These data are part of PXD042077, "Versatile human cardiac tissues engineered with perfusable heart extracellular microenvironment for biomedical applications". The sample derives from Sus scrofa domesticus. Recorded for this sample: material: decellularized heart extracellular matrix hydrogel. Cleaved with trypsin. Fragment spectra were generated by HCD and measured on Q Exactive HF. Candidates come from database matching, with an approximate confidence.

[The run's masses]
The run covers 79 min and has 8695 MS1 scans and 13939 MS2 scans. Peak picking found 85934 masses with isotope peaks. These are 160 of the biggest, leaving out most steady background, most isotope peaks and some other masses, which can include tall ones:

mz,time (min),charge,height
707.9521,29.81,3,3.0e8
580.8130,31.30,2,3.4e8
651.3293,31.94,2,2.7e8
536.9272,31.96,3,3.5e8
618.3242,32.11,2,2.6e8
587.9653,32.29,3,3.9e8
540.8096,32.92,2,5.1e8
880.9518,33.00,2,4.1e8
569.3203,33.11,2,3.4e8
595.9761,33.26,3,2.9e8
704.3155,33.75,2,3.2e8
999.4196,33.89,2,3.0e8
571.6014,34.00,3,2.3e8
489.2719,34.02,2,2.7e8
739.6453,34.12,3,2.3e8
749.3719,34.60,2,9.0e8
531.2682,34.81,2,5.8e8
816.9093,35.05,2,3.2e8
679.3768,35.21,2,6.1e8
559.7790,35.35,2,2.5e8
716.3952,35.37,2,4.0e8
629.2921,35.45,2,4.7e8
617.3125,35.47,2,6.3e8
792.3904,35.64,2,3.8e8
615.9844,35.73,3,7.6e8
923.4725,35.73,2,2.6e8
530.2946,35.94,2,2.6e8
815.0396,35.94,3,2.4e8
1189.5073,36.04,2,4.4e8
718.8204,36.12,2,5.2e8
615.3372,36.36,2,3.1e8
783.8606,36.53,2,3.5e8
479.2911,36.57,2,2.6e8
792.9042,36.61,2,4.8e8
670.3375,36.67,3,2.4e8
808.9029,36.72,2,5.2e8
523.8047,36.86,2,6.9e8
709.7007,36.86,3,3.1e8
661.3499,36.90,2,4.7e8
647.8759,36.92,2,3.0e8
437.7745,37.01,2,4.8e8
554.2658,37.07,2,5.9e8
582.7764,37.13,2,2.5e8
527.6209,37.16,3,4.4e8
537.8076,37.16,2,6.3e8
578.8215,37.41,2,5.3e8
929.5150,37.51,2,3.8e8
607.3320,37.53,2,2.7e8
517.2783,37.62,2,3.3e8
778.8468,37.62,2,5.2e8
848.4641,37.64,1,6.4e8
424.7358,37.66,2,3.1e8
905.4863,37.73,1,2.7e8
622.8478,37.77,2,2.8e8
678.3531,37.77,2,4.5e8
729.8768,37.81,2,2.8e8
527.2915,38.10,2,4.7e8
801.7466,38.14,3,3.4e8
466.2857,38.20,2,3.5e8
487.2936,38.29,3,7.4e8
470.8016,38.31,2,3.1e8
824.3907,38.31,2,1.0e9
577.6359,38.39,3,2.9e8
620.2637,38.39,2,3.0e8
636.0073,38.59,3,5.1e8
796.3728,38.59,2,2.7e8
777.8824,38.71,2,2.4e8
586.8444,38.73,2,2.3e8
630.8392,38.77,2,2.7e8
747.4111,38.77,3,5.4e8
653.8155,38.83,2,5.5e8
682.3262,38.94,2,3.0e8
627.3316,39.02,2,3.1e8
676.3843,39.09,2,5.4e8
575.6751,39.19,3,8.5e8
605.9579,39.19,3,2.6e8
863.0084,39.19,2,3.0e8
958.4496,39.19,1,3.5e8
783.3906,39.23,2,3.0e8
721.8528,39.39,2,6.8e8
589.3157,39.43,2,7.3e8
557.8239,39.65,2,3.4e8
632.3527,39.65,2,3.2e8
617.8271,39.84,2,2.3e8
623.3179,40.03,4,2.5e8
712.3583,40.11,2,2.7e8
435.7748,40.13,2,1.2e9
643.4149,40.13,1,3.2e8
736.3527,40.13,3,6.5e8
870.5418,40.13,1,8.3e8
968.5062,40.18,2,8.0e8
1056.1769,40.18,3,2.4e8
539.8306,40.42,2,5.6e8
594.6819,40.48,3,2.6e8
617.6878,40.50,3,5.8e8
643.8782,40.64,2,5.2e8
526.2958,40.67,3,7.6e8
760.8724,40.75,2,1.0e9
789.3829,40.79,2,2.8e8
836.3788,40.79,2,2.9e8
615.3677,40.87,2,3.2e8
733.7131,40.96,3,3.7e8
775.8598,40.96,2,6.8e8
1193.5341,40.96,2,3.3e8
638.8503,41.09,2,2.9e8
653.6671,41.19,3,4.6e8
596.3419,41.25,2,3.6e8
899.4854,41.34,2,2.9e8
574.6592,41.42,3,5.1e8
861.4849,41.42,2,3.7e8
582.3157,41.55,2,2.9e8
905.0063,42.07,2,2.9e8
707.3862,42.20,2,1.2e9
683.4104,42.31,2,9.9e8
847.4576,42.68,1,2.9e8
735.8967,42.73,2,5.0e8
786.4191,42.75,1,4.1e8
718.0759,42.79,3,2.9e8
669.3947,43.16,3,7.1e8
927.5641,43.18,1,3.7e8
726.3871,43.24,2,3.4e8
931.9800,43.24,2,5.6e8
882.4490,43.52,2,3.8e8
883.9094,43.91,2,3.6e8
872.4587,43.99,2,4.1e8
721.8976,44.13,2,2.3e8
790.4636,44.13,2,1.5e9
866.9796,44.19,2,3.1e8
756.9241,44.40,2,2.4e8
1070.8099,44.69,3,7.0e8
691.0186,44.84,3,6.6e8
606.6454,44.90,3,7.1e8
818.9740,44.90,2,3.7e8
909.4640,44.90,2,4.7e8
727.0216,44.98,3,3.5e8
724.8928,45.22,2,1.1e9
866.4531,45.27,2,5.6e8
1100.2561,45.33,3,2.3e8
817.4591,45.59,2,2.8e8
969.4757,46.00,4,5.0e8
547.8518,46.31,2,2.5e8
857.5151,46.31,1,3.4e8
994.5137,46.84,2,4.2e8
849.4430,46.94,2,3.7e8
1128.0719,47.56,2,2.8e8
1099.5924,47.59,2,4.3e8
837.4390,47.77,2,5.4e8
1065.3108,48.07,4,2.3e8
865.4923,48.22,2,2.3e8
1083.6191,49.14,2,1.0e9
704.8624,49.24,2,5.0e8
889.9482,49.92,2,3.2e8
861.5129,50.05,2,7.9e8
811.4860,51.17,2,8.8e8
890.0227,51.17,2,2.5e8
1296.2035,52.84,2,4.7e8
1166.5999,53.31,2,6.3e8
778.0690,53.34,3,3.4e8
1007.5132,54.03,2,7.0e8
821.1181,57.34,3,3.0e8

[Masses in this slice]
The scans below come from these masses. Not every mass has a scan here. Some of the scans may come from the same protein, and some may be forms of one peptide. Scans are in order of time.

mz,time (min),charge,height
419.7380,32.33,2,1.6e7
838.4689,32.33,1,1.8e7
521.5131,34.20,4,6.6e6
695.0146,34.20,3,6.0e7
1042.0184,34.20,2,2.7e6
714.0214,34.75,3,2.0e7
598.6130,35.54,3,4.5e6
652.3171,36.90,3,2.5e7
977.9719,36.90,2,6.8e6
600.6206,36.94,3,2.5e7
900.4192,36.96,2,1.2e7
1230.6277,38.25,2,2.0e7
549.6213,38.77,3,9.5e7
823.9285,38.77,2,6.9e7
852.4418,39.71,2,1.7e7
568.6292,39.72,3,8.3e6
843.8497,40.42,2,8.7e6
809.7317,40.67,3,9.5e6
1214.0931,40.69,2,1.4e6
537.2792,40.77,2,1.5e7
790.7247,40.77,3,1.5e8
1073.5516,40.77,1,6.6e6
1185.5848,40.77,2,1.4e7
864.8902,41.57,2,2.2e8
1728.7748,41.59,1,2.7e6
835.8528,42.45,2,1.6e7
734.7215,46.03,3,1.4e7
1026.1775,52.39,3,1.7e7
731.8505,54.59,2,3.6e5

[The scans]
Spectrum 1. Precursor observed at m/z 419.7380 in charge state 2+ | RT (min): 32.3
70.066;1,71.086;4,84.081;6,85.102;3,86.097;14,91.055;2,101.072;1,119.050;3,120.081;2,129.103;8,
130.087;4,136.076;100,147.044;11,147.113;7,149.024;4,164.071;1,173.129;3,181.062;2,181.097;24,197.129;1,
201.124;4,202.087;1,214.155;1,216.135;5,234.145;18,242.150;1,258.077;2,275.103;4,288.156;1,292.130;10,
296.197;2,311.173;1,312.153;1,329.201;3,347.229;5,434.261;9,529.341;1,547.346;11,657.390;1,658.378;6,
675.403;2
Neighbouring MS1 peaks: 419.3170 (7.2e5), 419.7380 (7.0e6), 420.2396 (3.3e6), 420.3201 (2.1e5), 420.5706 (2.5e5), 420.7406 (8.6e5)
Peptide call: YQISLSK
Chance of being right: 99%
Other possibilities: n/a
From: Fibrinogen beta chain (A0A480TMT6)
Peak identities:
ion	m/z
K-NH3 immonium	84.081
L/I immonium	86.097
Q immonium	101.072
y1-H2O	129.103
y1-NH3	130.087
Y immonium	136.076
y1	147.113
internal IS-CO	173.129
internal IS	201.124
internal QI-CO	214.155
y2-H2O	216.135
y2	234.145
internal QI	242.150
b2-NH3	275.103
internal SLS	288.156
b2	292.130
y6-H2O^2	329.201
y3	347.229
y4	434.261
y5	547.346
y6-H2O	657.390
y6-NH3	658.378
y6	675.403

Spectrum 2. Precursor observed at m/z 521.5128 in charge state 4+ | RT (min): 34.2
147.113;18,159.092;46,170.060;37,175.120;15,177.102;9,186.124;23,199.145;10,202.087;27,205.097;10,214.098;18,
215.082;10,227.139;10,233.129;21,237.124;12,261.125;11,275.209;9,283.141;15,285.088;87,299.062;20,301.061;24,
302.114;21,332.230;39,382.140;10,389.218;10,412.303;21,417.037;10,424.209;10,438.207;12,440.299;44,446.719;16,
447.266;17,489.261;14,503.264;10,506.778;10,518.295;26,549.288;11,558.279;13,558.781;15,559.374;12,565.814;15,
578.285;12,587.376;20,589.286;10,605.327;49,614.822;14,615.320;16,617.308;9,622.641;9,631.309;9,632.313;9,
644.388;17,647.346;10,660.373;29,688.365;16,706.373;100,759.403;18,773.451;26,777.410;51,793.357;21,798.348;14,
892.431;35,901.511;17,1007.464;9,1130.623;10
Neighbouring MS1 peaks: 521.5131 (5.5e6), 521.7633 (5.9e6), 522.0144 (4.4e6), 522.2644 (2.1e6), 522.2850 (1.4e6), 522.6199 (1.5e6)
Peptide call: WDPYKQGFGNIATSADGKK
Chance of being right: 99%
Other possibilities: n/a
From: Fibrinogen beta chain (A0A480TMT6)
Peak identities:
ion	m/z
y1	147.113
W immonium	159.092
y2	275.209
b2	302.114
y3	332.230
internal PYK	389.218
b7^2	438.207
y5	518.295
y6	605.327
y7-H2O	688.365
y7	706.373
y8-H2O	759.403
y8	777.410

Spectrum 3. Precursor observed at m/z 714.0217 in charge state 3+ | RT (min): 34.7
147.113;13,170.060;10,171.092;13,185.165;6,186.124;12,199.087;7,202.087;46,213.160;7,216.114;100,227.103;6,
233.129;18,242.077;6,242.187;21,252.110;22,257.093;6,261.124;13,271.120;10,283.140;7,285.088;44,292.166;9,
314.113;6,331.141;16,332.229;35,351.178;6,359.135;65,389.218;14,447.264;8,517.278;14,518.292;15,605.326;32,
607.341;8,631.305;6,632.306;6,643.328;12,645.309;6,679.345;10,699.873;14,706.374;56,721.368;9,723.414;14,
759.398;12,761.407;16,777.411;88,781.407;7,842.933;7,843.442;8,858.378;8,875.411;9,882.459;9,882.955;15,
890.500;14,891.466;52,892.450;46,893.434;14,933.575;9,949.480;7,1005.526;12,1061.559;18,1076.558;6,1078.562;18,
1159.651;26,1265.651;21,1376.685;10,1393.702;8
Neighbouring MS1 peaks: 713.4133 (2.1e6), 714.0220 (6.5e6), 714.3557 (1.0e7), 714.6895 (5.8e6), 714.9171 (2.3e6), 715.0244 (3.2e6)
Against scan 2, this peptide measures about 57.02 Da heavier. The peaks in common include that scan's y1, y3, y5, y6, y7 and y8. Moved by the same mass: scan 2's b2 to 359.135.
Peptide call: [+57.0215]-WDPYKQGFGNIATSADGKK
Chance of being right: 70%
Other possibilities: something else [30%]
From: Fibrinogen beta chain (A0A480TMT6), if the peptide is right
Peak identities:
ion	m/z
y1	147.113
internal GK	186.124
a1	216.114
internal PY-CO	233.129
internal PY	261.124
internal YK	292.166
a2	331.141
y3	332.229
b2	359.135
internal PYK	389.218
internal PYKQ	517.278
y5	518.292
y6	605.326
y7	706.374
internal PYKQGF	721.368
y8-H2O	759.398
y15^2	761.407
y8	777.411
y16^2	842.933
y16^2+i	843.442
b6-NH3	858.378
b6	875.411
y17-H2O^2	882.459
y17-NH3^2	882.955
y9	890.500
y17^2	891.466
y11	1061.559
y13	1265.651
y14-NH3	1376.685
y14	1393.702

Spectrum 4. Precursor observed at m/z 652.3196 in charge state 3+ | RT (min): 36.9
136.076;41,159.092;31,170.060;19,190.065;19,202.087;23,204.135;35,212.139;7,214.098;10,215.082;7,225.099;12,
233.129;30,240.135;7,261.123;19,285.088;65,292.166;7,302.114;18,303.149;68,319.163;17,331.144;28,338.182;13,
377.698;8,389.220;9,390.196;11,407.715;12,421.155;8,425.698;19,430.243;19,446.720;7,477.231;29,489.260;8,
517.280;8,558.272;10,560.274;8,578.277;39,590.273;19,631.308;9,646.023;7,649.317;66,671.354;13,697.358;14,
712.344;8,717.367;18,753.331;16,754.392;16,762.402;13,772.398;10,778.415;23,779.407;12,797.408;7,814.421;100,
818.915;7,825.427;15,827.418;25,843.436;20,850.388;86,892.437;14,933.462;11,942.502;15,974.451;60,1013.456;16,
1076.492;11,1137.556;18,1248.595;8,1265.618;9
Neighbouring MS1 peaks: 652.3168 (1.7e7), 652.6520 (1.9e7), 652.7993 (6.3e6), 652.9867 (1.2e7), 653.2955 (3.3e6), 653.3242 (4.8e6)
Against scan 2, the neutral mass is about 128.09 Da lighter. Shared peaks include scan 2's b2. Shifted by that mass: that scan's y6 to 477.231 (y5 here), y7 to 578.277 (y6 here), y8 to 649.317 (y7 here).
Peptide call: WDPYKQGFGNIATSADGK
Chance of being right: 99%
Other possibilities: n/a
From: Fibrinogen beta chain (A0A480TMT6)
Peak identities:
ion	m/z
Y immonium	136.076
W immonium	159.092
y2	204.135
b2	302.114
y3	319.163
internal PYK	389.220
y4	390.196
y5	477.231
internal PYKQ	517.280
y6-H2O	560.274
y6	578.277
y7-H2O	631.308
y7	649.317
y14^2	697.358
y8	762.402
y16^2	827.418
y10	933.462
y12	1137.556
y13-NH3	1248.595
y13	1265.618

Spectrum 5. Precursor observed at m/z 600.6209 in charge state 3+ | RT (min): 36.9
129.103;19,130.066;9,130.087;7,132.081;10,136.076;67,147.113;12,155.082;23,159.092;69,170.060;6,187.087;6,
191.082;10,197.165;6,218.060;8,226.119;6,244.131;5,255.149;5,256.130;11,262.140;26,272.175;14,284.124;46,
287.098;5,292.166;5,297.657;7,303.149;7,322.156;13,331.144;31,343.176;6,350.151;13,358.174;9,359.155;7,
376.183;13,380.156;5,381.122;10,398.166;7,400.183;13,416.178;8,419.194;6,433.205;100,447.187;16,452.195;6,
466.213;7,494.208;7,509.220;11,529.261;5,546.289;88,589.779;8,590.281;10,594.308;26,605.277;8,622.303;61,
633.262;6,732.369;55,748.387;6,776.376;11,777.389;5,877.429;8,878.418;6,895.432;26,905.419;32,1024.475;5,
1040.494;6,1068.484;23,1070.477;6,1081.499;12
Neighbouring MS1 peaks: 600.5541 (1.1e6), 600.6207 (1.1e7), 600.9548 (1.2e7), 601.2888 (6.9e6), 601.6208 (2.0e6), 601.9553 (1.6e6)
Peptide call: KYC[+57.0215]GIPGEYWLGNDK
Chance of being right: 99%
Other possibilities: n/a
From: Fibrinogen beta chain (A0A480TMT6)
Peak identities:
ion	m/z
y1-H2O	129.103
y1-NH3	130.087
Y immonium	136.076
y1	147.113
internal PG	155.082
W immonium	159.092
internal C[+57.0215]G	218.060
y2-H2O	244.131
y2	262.140
internal PGE	284.124
internal GND	287.098
b2	292.166
internal YW-CO	322.156
internal C[+57.0215]GI	331.144
internal YW	350.151
y3-H2O	358.174
y3-NH3	359.155
y3	376.183
internal YC[+57.0215]G	381.122
internal LGND	400.183
y4-NH3	416.178
y4	433.205
internal PGEY	447.187
b3	452.195
internal YC[+57.0215]GI	494.208
b4	509.220
y5-NH3	529.261
y5	546.289
y10^2	589.779
y10^2+i	590.281
a5	594.308
b5-NH3	605.277
b5	622.303
y6	732.369
a7	748.387
b7	776.376
y7-H2O	877.429
y7	895.432
b8	905.419
y8	1024.475
a9	1040.494
b9	1068.484
y9	1081.499

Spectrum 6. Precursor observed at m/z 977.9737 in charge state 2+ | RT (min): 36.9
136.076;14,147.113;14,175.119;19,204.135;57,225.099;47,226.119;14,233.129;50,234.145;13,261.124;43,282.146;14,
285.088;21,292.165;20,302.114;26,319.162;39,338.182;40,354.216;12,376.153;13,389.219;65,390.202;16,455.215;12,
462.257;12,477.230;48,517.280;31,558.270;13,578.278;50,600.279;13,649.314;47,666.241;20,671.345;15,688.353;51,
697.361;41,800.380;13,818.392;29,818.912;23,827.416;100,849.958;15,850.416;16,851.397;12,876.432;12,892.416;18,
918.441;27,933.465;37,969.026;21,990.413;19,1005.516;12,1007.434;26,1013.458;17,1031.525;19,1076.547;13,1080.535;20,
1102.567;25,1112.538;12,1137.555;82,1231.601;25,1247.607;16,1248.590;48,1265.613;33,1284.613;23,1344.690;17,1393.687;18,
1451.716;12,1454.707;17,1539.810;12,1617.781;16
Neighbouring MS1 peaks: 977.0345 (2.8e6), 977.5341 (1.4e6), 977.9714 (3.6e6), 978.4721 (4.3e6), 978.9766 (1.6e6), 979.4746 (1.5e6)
Same neutral mass as scan 4, at another charge and at about the same time. The peaks in common include that scan's y5, y6, y7, y10, y12, y13, y14^2 and y16^2.
Peptide call: WDPYKQGFGNIATSADGK
Chance of being right: 99%
Other possibilities: n/a
From: Fibrinogen beta chain (A0A480TMT6)
Peak identities:
ion	m/z
Y immonium	136.076
y1	147.113
y2	204.135
internal PY-CO	233.129
internal PY	261.124
internal YK	292.165
b2	302.114
y3	319.162
internal DPY	376.153
internal PYK	389.219
y4	390.202
y5	477.230
internal PYKQ	517.280
y6	578.278
y7	649.314
y14-H2O^2	688.353
y14^2	697.361
b6-H2O	800.380
b6	818.392
y16^2	827.416
y10	933.465
y11	1080.535
y12	1137.555
y13-H2O	1247.607
y13-NH3	1248.590
y13	1265.613

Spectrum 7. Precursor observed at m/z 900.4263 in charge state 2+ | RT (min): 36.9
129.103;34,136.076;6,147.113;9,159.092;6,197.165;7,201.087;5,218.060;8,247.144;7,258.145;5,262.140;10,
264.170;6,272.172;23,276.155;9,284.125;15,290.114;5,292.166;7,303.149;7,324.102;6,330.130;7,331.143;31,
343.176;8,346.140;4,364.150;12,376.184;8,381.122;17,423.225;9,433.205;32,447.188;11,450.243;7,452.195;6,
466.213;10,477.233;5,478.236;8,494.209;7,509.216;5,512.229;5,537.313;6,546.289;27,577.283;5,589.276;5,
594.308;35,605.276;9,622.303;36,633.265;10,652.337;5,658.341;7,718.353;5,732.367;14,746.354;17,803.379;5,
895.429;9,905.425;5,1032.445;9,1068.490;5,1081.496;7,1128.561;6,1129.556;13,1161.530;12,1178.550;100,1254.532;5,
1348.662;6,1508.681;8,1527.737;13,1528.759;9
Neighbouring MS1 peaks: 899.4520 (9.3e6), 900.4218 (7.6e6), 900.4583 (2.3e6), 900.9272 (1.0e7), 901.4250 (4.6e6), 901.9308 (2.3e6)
Same neutral mass as scan 5, in a different charge state and at about the same time. Shared peaks include that scan's y1, y2, y3, y4, y5, y6, y7 and y9.
Peptide call: KYC[+57.0215]GIPGEYWLGNDK
Chance of being right: 99%
Other possibilities: n/a
From: Fibrinogen beta chain (A0A480TMT6)
Peak identities:
ion	m/z
y1-H2O	129.103
Y immonium	136.076
y1	147.113
W immonium	159.092
internal C[+57.0215]G	218.060
y2	262.140
a2	264.170
internal PGE	284.125
b2	292.166
internal YC[+57.0215]	324.102
internal C[+57.0215]GI	331.143
y3	376.184
internal YC[+57.0215]G	381.122
y4	433.205
internal PGEY	447.188
b3	452.195
internal YC[+57.0215]GI	494.209
b4	509.216
y5	546.289
a5	594.308
b5-NH3	605.276
b5	622.303
internal PGEYW	633.265
y6	732.367
internal PGEYWL	746.354
y7	895.429
b8	905.425
b9	1068.490
y9	1081.496
y10-NH3	1161.530
y10	1178.550
y12	1348.662
y13	1508.681

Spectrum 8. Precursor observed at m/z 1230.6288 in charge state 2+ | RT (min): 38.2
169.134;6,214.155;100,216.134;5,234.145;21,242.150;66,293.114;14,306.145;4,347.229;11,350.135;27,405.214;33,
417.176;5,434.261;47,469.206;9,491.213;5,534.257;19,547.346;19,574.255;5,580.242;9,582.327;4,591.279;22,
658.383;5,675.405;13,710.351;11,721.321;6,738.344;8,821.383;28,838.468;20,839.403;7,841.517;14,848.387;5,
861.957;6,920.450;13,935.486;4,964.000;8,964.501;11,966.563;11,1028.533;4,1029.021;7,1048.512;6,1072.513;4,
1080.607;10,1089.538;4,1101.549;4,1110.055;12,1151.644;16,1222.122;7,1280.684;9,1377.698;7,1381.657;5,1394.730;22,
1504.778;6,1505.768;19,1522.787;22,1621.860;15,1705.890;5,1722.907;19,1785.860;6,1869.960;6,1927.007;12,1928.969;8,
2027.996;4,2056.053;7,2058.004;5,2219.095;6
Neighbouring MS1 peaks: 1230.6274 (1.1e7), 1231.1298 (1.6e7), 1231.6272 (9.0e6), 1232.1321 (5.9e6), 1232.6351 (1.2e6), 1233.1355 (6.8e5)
Against scan 1, this peptide measures about 1621.78 Da heavier. Shared peaks include scan 1's y2, y3, y4, y5 and y6.
Peptide call: [+57.0215]-AIYEGFTVQNEANKYQISLSK
Chance of being right: 70%
Other possibilities: something else [30%]
From: Fibrinogen beta chain (A0A480TMT6), if the peptide is right
Peak identities:
ion	m/z
a2	214.155
y2-H2O	216.134
y2	234.145
b2	242.150
internal YE	293.114
internal GFT	306.145
y3	347.229
internal YEG	350.135
b3	405.214
y4	434.261
b4	534.257
y5	547.346
b5	591.279
y6-NH3	658.383
y6	675.405
a6	710.351
b6	738.344
b7-H2O	821.383
y7	838.468
y15^2	861.957
b8-H2O	920.450
y16^2	935.486
y17^2	964.000
y17^2+i	964.501
y8	966.563
b9-H2O	1048.512
y9	1080.607
y19-NH3^2	1101.549
y19^2	1110.055
y10	1151.644
p-NH3^2	1222.122
y11	1280.684
y12-NH3	1377.698
y12	1394.730
y13-H2O	1504.778
y13-NH3	1505.768
y13	1522.787
y14	1621.860
y15-NH3	1705.890
y15	1722.907
b15	1785.860
y16	1869.960
y17	1927.007
y18	2056.053
y19	2219.095

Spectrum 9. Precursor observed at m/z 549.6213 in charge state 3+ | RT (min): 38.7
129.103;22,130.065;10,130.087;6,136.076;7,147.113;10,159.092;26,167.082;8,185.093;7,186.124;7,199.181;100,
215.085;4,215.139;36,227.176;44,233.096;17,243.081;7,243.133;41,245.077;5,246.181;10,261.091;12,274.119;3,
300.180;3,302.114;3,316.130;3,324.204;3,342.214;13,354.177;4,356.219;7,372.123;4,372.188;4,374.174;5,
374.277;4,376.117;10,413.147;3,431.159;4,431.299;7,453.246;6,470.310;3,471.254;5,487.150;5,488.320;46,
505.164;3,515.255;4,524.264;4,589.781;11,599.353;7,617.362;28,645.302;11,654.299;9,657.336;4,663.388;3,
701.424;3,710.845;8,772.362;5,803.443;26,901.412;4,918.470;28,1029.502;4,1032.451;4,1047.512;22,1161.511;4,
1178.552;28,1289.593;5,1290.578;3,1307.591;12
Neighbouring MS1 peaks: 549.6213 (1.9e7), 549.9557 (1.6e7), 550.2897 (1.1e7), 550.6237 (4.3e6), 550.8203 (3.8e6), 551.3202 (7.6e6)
Peptide call: LLIEMEDWEGGKVK
Chance of being right: 99%
Other possibilities: n/a
From: Fibrinogen beta chain (A0A480TMT6)
Peak identities:
ion	m/z
y1-H2O	129.103
y1-NH3	130.087
y1	147.113
W immonium	159.092
internal GK	186.124
a2	199.181
internal IE-CO	215.139
b2	227.176
internal EM-CO	233.096
internal EM-H2O	243.081
internal IE	243.133
internal ED	245.077
y2	246.181
internal EM	261.091
internal DW-CO	274.119
y6-H2O^2	300.180
internal DW	302.114
internal WE	316.130
internal GGKV	342.214
internal LIE	356.219
internal EGGK	372.188
internal IEM	374.174
y3	374.277
internal MED	376.117
internal EDW-H2O	413.147
internal EDW	431.159
y4	431.299
y5	488.320
internal EMED	505.164
y9-H2O^2	515.255
y9^2	524.264
y10^2	589.781
y6-H2O	599.353
y6	617.362
y11-H2O^2	645.302
y11^2	654.299
y12^2	710.845
y7	803.443
y8	918.470
y9-H2O	1029.502
y9	1047.512
y10	1178.552
y11-H2O	1289.593
y11-NH3	1290.578
y11	1307.591

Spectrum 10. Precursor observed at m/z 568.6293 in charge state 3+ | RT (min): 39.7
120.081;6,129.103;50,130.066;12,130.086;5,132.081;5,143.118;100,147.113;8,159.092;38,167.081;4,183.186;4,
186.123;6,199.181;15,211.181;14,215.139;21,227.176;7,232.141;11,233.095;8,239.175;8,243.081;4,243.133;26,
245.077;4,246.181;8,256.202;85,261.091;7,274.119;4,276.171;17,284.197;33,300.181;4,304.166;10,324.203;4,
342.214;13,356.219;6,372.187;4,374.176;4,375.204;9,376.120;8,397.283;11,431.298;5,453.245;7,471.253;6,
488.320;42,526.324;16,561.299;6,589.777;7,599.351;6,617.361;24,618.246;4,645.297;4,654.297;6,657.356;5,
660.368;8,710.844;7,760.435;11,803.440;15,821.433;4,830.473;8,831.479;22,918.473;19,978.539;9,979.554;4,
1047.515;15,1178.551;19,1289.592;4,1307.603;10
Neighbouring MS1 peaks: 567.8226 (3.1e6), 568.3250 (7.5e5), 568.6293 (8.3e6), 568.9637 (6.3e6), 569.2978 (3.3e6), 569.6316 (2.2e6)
Against scan 9, this peptide measures about 57.02 Da heavier. Recurring here: that scan's y7, y8, y9, y10, y10^2, y11, y11^2 and y12^2. Moved by the same mass: scan 9's b2 to 284.197.
Peptide call: [+57.0215]-LLIEMEDWEGGKVK
Chance of being right: 70%
Other possibilities: something else [30%]
From: Fibrinogen beta chain (A0A480TMT6), if the peptide is right
Peak identities:
ion	m/z
y1-H2O	129.103
y1-NH3	130.086
a1	143.118
y1	147.113
W immonium	159.092
internal GK	186.123
internal LI-CO	199.181
internal IE-CO	215.139
internal LI	227.176
internal EM-CO	233.095
internal EM-H2O	243.081
internal IE	243.133
internal ED	245.077
y2	246.181
a2	256.202
internal EM	261.091
b2	284.197
y6-H2O^2	300.181
internal GGKV	342.214
internal LIE	356.219
internal EGGK	372.187
internal IEM	374.176
internal MED	376.120
b3	397.283
y4	431.298
y5	488.320
b4	526.324
y10^2	589.777
y6-H2O	599.351
y6	617.361
y11-H2O^2	645.297
y11^2	654.297
b5	657.356
y12^2	710.844
y7	803.440
y8	918.473
y9	1047.515
y10	1178.551
y11-H2O	1289.592
y11	1307.603

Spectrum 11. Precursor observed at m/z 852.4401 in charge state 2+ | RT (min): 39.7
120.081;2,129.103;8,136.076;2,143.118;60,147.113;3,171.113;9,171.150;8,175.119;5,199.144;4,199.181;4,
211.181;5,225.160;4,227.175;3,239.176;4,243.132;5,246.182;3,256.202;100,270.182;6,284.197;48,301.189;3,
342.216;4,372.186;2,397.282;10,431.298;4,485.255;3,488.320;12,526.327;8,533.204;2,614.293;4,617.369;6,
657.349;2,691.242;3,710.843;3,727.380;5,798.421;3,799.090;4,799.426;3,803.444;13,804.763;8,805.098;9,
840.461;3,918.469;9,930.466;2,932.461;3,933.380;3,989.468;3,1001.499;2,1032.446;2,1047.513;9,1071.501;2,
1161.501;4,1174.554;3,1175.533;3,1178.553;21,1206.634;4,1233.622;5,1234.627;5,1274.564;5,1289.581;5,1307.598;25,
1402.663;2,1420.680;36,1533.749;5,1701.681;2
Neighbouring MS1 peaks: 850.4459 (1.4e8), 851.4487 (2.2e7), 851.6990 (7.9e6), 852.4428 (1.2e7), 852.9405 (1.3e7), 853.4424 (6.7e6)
Compared with scan 9, the neutral mass is about 57.02 Da heavier. Recurring here: that scan's y5, y6, y7, y8, y9, y10, y11 and y12^2. Shifted by that mass: that scan's b2 to 284.197.
Peptide call: [+57.0215]-LLIEMEDWEGGKVK
Chance of being right: 75%
Other possibilities: something else [25%]
From: Fibrinogen beta chain (A0A480TMT6), if the peptide is right
Peak identities:
ion	m/z
y1-H2O	129.103
a1	143.118
y1	147.113
b1	171.113
internal LI-CO	199.181
internal LI	227.175
internal IE	243.132
y2	246.182
a2	256.202
b2	284.197
internal GGKV	342.216
internal EGGK	372.186
b3	397.282
y4	431.298
y5	488.320
b4	526.327
y6	617.369
y12^2	710.843
y7	803.444
y8	918.469
y9	1047.513
y10	1178.553
y11-H2O	1289.581
y11	1307.598
y12-H2O	1402.663
y12	1420.680

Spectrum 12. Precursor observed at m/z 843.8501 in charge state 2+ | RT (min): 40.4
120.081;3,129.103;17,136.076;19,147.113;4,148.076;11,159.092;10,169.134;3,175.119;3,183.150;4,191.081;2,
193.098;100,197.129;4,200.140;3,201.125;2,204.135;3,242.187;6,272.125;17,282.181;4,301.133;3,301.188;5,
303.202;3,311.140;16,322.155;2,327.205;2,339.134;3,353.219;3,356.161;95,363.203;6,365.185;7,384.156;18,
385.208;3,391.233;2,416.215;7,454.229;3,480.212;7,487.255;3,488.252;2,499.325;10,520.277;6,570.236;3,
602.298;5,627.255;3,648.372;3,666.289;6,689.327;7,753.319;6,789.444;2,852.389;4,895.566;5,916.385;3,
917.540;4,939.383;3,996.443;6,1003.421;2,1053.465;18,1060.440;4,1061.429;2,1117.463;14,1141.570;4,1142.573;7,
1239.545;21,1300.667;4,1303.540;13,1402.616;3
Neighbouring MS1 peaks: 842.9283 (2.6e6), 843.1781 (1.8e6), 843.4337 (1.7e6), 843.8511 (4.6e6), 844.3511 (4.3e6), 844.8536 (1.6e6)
Peptide call: [+57.0215]-YYWGGSYSWDM[+15.9949]AK
Chance of being right: 70%
Other possibilities: something else [30%]
From: Fibrinogen beta chain (A0A480TMT6), if the peptide is right
Peak identities:
ion	m/z
y1-H2O	129.103
Y immonium	136.076
y1	147.113
W immonium	159.092
a1	193.098
y2-H2O	200.140
y2-NH3	201.125
y3-CH4SO	301.188
a2	356.161
y3	365.185
b2	384.156
y4-CH4SO	416.215
y4	480.212
b3	570.236
b4	627.255
y5	666.289
y6-CH4SO	689.327
y6	753.319
y7-CH4SO	852.389
y7	916.385
y9-CH4SO	996.443
y8	1003.421
y10-CH4SO	1053.465
y9	1060.440
y10	1117.463
y11-CH4SO	1239.545
y11	1303.540

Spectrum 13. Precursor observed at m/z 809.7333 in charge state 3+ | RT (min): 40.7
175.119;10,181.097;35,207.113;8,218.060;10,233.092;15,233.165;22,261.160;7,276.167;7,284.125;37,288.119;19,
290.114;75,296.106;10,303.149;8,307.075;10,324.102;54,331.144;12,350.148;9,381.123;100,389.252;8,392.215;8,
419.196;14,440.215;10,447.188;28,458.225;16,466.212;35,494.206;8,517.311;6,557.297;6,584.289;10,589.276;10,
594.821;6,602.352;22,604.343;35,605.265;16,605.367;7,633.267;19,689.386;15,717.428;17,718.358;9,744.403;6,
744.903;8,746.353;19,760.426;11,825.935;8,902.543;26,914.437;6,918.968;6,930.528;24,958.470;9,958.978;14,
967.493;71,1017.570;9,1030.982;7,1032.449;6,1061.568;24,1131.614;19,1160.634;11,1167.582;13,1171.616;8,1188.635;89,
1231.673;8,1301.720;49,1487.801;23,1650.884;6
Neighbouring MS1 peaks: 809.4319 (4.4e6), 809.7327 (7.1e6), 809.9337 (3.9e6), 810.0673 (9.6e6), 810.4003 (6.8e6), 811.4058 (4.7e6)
Peptide call: YC[+57.0215]GIPGEYWLGNDK[+57.0215]ISQLTR
Chance of being right: 90%
Other possibilities: n/a
From: Fibrinogen beta chain (A0A480TMT6)
Peak identities:
ion	m/z
y1	175.119
internal C[+57.0215]G	218.060
y2	276.167
internal PGE	284.125
a2	296.106
b2	324.102
internal C[+57.0215]GI	331.144
internal YW	350.148
b3	381.123
y3	389.252
internal PGEY	447.188
a4	466.212
b4	494.206
y4	517.311
y10^2	594.821
y5	604.343
internal PGEYW	633.267
y6	717.428
y12^2	744.403
y12^2+i	744.903
internal PGEYWL	746.353
y13^2	825.935
y7	902.543
y15^2	918.968
y16-NH3^2	958.978
y16^2	967.493
y8	1017.570
y9	1131.614
y10-NH3	1171.616
y10	1188.635
y11	1301.720
y12	1487.801

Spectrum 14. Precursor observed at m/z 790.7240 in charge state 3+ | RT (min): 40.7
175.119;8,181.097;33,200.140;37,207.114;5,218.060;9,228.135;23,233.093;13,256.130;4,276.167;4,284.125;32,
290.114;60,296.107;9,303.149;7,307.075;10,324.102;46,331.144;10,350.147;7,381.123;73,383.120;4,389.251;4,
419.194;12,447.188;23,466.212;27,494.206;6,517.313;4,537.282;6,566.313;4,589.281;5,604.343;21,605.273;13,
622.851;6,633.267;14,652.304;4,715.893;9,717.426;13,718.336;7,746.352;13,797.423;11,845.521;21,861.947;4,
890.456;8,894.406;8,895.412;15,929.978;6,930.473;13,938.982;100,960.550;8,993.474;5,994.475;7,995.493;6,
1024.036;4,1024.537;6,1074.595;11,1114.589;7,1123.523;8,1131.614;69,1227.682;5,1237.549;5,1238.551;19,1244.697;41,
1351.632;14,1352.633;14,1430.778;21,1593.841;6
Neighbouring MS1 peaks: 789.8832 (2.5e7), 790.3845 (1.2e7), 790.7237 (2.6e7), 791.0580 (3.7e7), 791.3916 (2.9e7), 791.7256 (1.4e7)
Relative to scan 13, the neutral mass is about 57.03 Da lighter. Shared peaks include scan 13's b3, b4, y1, y2, y3, y4, y5 and y6. Shifted by that mass, divided by the ion's charge: scan 13's y7 to 845.521, y8 to 960.550, y9 to 1074.595, y10 to 1131.614, y10^2 to 566.313.
Peptide call: YC[+57.0215]GIPGEYWLGNDKISQLTR
Chance of being right: 99%
Other possibilities: n/a
From: Fibrinogen beta chain (A0A480TMT6)
Peak identities:
ion	m/z
y1	175.119
internal C[+57.0215]G	218.060
y2	276.167
internal PGE	284.125
a2	296.107
b2	324.102
internal C[+57.0215]GI	331.144
b3	381.123
y3	389.251
internal PGEY	447.188
a4	466.212
b4	494.206
y4	517.313
y10^2	566.313
y5	604.343
y11^2	622.851
internal PGEYW	633.267
y12^2	715.893
y6	717.426
internal PGEYWL	746.352
y13^2	797.423
y7	845.521
y14^2	861.947
y15^2	890.456
y16-H2O^2	929.978
y16-NH3^2	930.473
y16^2	938.982
y8	960.550
y18^2	1024.036
y18^2+i	1024.537
y9	1074.595
y10-NH3	1114.589
y10	1131.614
y11-NH3	1227.682
y11	1244.697
y12	1430.778
y13	1593.841

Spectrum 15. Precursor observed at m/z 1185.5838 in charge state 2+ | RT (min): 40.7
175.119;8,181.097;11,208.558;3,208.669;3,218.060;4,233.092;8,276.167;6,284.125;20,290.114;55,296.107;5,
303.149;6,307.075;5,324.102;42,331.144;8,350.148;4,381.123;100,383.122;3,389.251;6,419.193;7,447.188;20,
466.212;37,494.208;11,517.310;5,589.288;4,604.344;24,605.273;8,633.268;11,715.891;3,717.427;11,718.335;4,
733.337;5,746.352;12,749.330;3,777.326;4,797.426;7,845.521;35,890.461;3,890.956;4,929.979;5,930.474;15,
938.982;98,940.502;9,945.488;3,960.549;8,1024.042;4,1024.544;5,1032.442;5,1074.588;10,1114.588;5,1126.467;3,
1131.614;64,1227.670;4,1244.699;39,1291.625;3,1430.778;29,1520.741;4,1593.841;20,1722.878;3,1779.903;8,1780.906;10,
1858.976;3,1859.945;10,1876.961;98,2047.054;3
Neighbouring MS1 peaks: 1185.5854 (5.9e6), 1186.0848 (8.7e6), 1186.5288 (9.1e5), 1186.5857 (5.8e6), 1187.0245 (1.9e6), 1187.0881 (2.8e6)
The same neutral mass as scan 14, in a different charge state and at about the same time. Shared peaks include scan 14's y11, y12, y12^2, y13, y13^2, y15^2, y16^2 and y18^2.
Peptide call: YC[+57.0215]GIPGEYWLGNDKISQLTR
Chance of being right: 99%
Other possibilities: n/a
From: Fibrinogen beta chain (A0A480TMT6)
Peak identities:
ion	m/z
y1	175.119
internal C[+57.0215]G	218.060
y2	276.167
internal PGE	284.125
a2	296.107
b2	324.102
internal C[+57.0215]GI	331.144
internal YW	350.148
b3	381.123
y3	389.251
internal PGEY	447.188
a4	466.212
b4	494.208
y4	517.310
y5	604.344
internal PGEYW	633.268
y12^2	715.891
y6	717.427
internal PGEYWL	746.352
a7	749.330
b7	777.326
y13^2	797.426
y7	845.521
y15^2	890.461
y15^2+i	890.956
y16-H2O^2	929.979
y16-NH3^2	930.474
y16^2	938.982
y8	960.549
y18^2	1024.042
y18^2+i	1024.544
y9	1074.588
y10-NH3	1114.588
b9	1126.467
y10	1131.614
y11-NH3	1227.670
y11	1244.699
y12	1430.778
y13	1593.841
y14	1722.878
y15	1779.903
y15+i	1780.906
y16-NH3	1859.945
y16	1876.961
y18	2047.054

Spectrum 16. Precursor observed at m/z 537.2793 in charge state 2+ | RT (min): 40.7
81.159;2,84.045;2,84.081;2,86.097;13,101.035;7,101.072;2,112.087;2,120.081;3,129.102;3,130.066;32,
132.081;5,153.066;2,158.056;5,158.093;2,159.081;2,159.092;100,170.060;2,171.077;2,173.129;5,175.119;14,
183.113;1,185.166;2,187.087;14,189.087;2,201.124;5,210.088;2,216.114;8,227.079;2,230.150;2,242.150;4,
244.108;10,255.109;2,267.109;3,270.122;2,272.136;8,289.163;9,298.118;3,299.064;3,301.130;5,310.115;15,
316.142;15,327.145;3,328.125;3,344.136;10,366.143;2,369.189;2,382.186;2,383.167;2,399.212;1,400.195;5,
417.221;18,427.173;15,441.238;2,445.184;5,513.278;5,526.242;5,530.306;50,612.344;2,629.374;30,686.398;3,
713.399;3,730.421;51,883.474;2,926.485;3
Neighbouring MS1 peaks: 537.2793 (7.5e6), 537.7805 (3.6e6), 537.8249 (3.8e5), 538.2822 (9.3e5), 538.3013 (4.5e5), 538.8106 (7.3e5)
Peptide call: [+43.0058]-GGWTVIQNR
Chance of being right: 90%
Other possibilities: n/a
From: Fibrinogen beta chain (A0A480TMT6)
Peak identities:
ion	m/z
Q-NH3 immonium	84.045
L/I immonium	86.097
b1	101.035
Q immonium	101.072
R-NH3 immonium	112.087
b2	158.056
y1-NH3	158.093
W immonium	159.092
internal TV-CO	173.129
y1	175.119
internal TV-H2O	183.113
internal TV	201.124
internal GW-CO	216.114
internal IQ	242.150
internal GW	244.108
y2-NH3	272.136
y2	289.163
a3	316.142
b3	344.136
y3-H2O	399.212
y3-NH3	400.195
y3	417.221
b4-H2O	427.173
b4	445.184
y4-NH3	513.278
b5-H2O	526.242
y4	530.306
y5-NH3	612.344
y5	629.374
y6-NH3	713.399
y6	730.421

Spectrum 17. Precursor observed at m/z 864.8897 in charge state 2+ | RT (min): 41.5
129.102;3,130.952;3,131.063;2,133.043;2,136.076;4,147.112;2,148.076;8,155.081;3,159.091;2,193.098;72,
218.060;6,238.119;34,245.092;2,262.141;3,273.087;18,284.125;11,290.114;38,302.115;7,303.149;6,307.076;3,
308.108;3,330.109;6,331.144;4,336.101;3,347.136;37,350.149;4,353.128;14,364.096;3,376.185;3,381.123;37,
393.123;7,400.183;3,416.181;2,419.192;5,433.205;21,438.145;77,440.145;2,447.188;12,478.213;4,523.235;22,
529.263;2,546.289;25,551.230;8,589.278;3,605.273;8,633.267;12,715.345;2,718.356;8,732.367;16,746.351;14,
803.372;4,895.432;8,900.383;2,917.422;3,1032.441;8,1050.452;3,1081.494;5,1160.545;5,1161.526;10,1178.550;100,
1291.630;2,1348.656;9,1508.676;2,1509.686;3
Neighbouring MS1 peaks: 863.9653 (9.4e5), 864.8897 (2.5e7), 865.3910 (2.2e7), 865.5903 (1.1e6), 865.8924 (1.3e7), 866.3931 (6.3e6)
Against scan 7, this peptide measures about 71.07 Da lighter. Recurring here: that scan's y4, y5, y6, y7, y9, y10, y12 and y13. Moved by the same mass: that scan's b3 to 381.123 (b2 here), b4 to 438.145 (b3 here), b5 to 551.230 (b4 here).
Peptide call: [+57.0215]-YC[+57.0215]GIPGEYWLGNDK
Chance of being right: 90%
Other possibilities: n/a
From: Fibrinogen beta chain (A0A480TMT6)
Peak identities:
ion	m/z
y1-H2O	129.102
C(cam) immonium	133.043
Y immonium	136.076
y1	147.112
internal PG	155.081
W immonium	159.091
a1	193.098
internal C[+57.0215]G	218.060
y2	262.141
internal PGE	284.125
internal C[+57.0215]GI	331.144
internal YW	350.149
a2	353.128
y3	376.185
b2	381.123
internal LGND	400.183
y4-NH3	416.181
y4	433.205
b3	438.145
internal PGEY	447.188
a4	523.235
y5-NH3	529.263
y5	546.289
b4	551.230
internal PGEYW	633.267
y6-NH3	715.345
y6	732.367
internal PGEYWL	746.351
y7	895.432
y9	1081.494
y10-H2O	1160.545
y10-NH3	1161.526
y10	1178.550
y11	1291.630
y12	1348.656
y13	1508.676
y13+i	1509.686

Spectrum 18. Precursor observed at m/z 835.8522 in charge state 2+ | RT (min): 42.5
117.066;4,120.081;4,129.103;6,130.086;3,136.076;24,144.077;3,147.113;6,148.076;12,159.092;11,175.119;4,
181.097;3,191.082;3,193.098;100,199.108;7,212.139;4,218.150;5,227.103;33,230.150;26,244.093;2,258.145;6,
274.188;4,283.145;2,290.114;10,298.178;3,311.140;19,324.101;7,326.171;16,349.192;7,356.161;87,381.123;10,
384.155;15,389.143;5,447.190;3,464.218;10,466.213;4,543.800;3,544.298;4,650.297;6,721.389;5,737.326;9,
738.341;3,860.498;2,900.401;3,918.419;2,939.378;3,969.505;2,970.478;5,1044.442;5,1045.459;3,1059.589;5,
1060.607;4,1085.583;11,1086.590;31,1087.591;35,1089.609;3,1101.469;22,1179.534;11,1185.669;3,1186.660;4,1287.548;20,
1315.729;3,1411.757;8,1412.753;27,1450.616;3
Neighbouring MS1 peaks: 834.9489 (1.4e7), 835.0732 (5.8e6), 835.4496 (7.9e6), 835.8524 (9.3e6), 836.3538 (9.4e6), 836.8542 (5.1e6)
Peptide call: [+57.0215]-YYWGGSYSWDMAK
Chance of being right: 85%
Other possibilities: something else [15%]
From: Fibrinogen beta chain (A0A480TMT6)
Peak identities:
ion	m/z
y1-H2O	129.103
y1-NH3	130.086
Y immonium	136.076
y1	147.113
W immonium	159.092
a1	193.098
y2	218.150
y3	349.192
a2	356.161
b2	384.155
internal SWD	389.143
y4-NH3	447.190
y4	464.218
y5	650.297
y6	737.326
y7	900.401
y9	1044.442
y10	1101.469
y11	1287.548
y12	1450.616

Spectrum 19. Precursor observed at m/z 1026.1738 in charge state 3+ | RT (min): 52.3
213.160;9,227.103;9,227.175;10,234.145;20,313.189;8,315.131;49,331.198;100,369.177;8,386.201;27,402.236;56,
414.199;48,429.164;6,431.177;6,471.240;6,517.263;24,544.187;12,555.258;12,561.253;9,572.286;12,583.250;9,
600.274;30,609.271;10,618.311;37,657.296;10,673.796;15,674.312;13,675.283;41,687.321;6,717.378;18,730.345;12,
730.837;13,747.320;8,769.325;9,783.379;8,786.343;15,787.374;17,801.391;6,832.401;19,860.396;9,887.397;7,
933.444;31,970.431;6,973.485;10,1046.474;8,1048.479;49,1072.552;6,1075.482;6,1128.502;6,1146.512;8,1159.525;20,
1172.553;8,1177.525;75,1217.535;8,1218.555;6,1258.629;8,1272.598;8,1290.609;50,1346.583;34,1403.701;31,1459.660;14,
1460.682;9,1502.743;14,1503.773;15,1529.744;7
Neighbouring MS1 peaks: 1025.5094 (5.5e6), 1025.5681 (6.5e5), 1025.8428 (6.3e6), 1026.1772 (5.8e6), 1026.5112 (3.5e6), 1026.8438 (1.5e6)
Peptide call: unknown

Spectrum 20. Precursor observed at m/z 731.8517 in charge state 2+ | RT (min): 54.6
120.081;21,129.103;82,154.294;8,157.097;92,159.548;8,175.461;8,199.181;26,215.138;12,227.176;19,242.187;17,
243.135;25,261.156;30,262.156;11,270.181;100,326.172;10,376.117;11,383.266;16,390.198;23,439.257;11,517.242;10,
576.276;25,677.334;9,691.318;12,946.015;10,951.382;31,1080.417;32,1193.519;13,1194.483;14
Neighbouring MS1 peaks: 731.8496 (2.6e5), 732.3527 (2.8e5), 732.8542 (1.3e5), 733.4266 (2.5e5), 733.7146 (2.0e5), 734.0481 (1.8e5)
Peptide call: [+43.0058]-LLIEMEDWEGGK
Chance of being right: 85%
Other possibilities: something else [15%]
From: Fibrinogen beta chain (A0A480TMT6)
Peak identities:
ion	m/z
a1	129.103
b1	157.097
internal LI-CO	199.181
internal IE-CO	215.138
internal LI	227.176
a2	242.187
internal IE	243.135
y3	261.156
b2	270.181
internal MED	376.117
b3	383.266
y4	390.198
y5	576.276
y6	691.318
y8	951.382
y9	1080.417
y10	1193.519

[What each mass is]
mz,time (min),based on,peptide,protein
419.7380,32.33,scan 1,YQISLSK,Fibrinogen beta chain (A0A480TMT6)
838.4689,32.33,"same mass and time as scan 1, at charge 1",YQISLSK,Fibrinogen beta chain (A0A480TMT6)
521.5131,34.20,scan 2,WDPYKQGFGNIATSADGKK,Fibrinogen beta chain (A0A480TMT6)
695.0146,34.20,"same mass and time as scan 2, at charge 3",WDPYKQGFGNIATSADGKK,Fibrinogen beta chain (A0A480TMT6)
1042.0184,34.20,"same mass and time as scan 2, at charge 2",WDPYKQGFGNIATSADGKK,Fibrinogen beta chain (A0A480TMT6)
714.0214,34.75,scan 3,[+57.0215]-WDPYKQGFGNIATSADGKK (uncertain),"Fibrinogen beta chain (A0A480TMT6), if the peptide is right"
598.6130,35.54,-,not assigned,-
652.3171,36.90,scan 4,WDPYKQGFGNIATSADGK,Fibrinogen beta chain (A0A480TMT6)
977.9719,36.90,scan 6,WDPYKQGFGNIATSADGK,Fibrinogen beta chain (A0A480TMT6)
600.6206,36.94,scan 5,KYC[+57.0215]GIPGEYWLGNDK,Fibrinogen beta chain (A0A480TMT6)
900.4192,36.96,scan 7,KYC[+57.0215]GIPGEYWLGNDK,Fibrinogen beta chain (A0A480TMT6)
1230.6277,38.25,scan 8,[+57.0215]-AIYEGFTVQNEANKYQISLSK (uncertain),"Fibrinogen beta chain (A0A480TMT6), if the peptide is right"
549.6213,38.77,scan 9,LLIEMEDWEGGKVK,Fibrinogen beta chain (A0A480TMT6)
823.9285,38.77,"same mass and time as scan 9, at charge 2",LLIEMEDWEGGKVK,Fibrinogen beta chain (A0A480TMT6)
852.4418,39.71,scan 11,[+57.0215]-LLIEMEDWEGGKVK (uncertain),"Fibrinogen beta chain (A0A480TMT6), if the peptide is right"
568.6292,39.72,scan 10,[+57.0215]-LLIEMEDWEGGKVK (uncertain),"Fibrinogen beta chain (A0A480TMT6), if the peptide is right"
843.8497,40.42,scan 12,[+57.0215]-YYWGGSYSWDM[+15.9949]AK (uncertain),"Fibrinogen beta chain (A0A480TMT6), if the peptide is right"
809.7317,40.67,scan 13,YC[+57.0215]GIPGEYWLGNDK[+57.0215]ISQLTR,Fibrinogen beta chain (A0A480TMT6)
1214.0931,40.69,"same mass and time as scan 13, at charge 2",YC[+57.0215]GIPGEYWLGNDK[+57.0215]ISQLTR,Fibrinogen beta chain (A0A480TMT6)
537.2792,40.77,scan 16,[+43.0058]-GGWTVIQNR,Fibrinogen beta chain (A0A480TMT6)
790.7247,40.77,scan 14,YC[+57.0215]GIPGEYWLGNDKISQLTR,Fibrinogen beta chain (A0A480TMT6)
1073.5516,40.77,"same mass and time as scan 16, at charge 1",[+43.0058]-GGWTVIQNR,Fibrinogen beta chain (A0A480TMT6)
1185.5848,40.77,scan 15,YC[+57.0215]GIPGEYWLGNDKISQLTR,Fibrinogen beta chain (A0A480TMT6)
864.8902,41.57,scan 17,[+57.0215]-YC[+57.0215]GIPGEYWLGNDK,Fibrinogen beta chain (A0A480TMT6)
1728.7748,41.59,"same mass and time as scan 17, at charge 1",[+57.0215]-YC[+57.0215]GIPGEYWLGNDK,Fibrinogen beta chain (A0A480TMT6)
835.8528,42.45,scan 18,[+57.0215]-YYWGGSYSWDMAK,Fibrinogen beta chain (A0A480TMT6)
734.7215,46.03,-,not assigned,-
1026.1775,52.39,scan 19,not assigned,-
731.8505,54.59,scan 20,[+43.0058]-LLIEMEDWEGGK,Fibrinogen beta chain (A0A480TMT6)

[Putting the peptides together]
- Scans 1, 2, 4, 5, 6, 7, 9, 13, 14, 15, 16, 17, 18 and 20: 10 peptides of Fibrinogen beta chain (A0A480TMT6). These scans cover residues 281-289, 300-338, 344-357, 372-378 and 450-462 of its 495 residues. Scans 3, 8, 10, 11 and 12 may belong here too.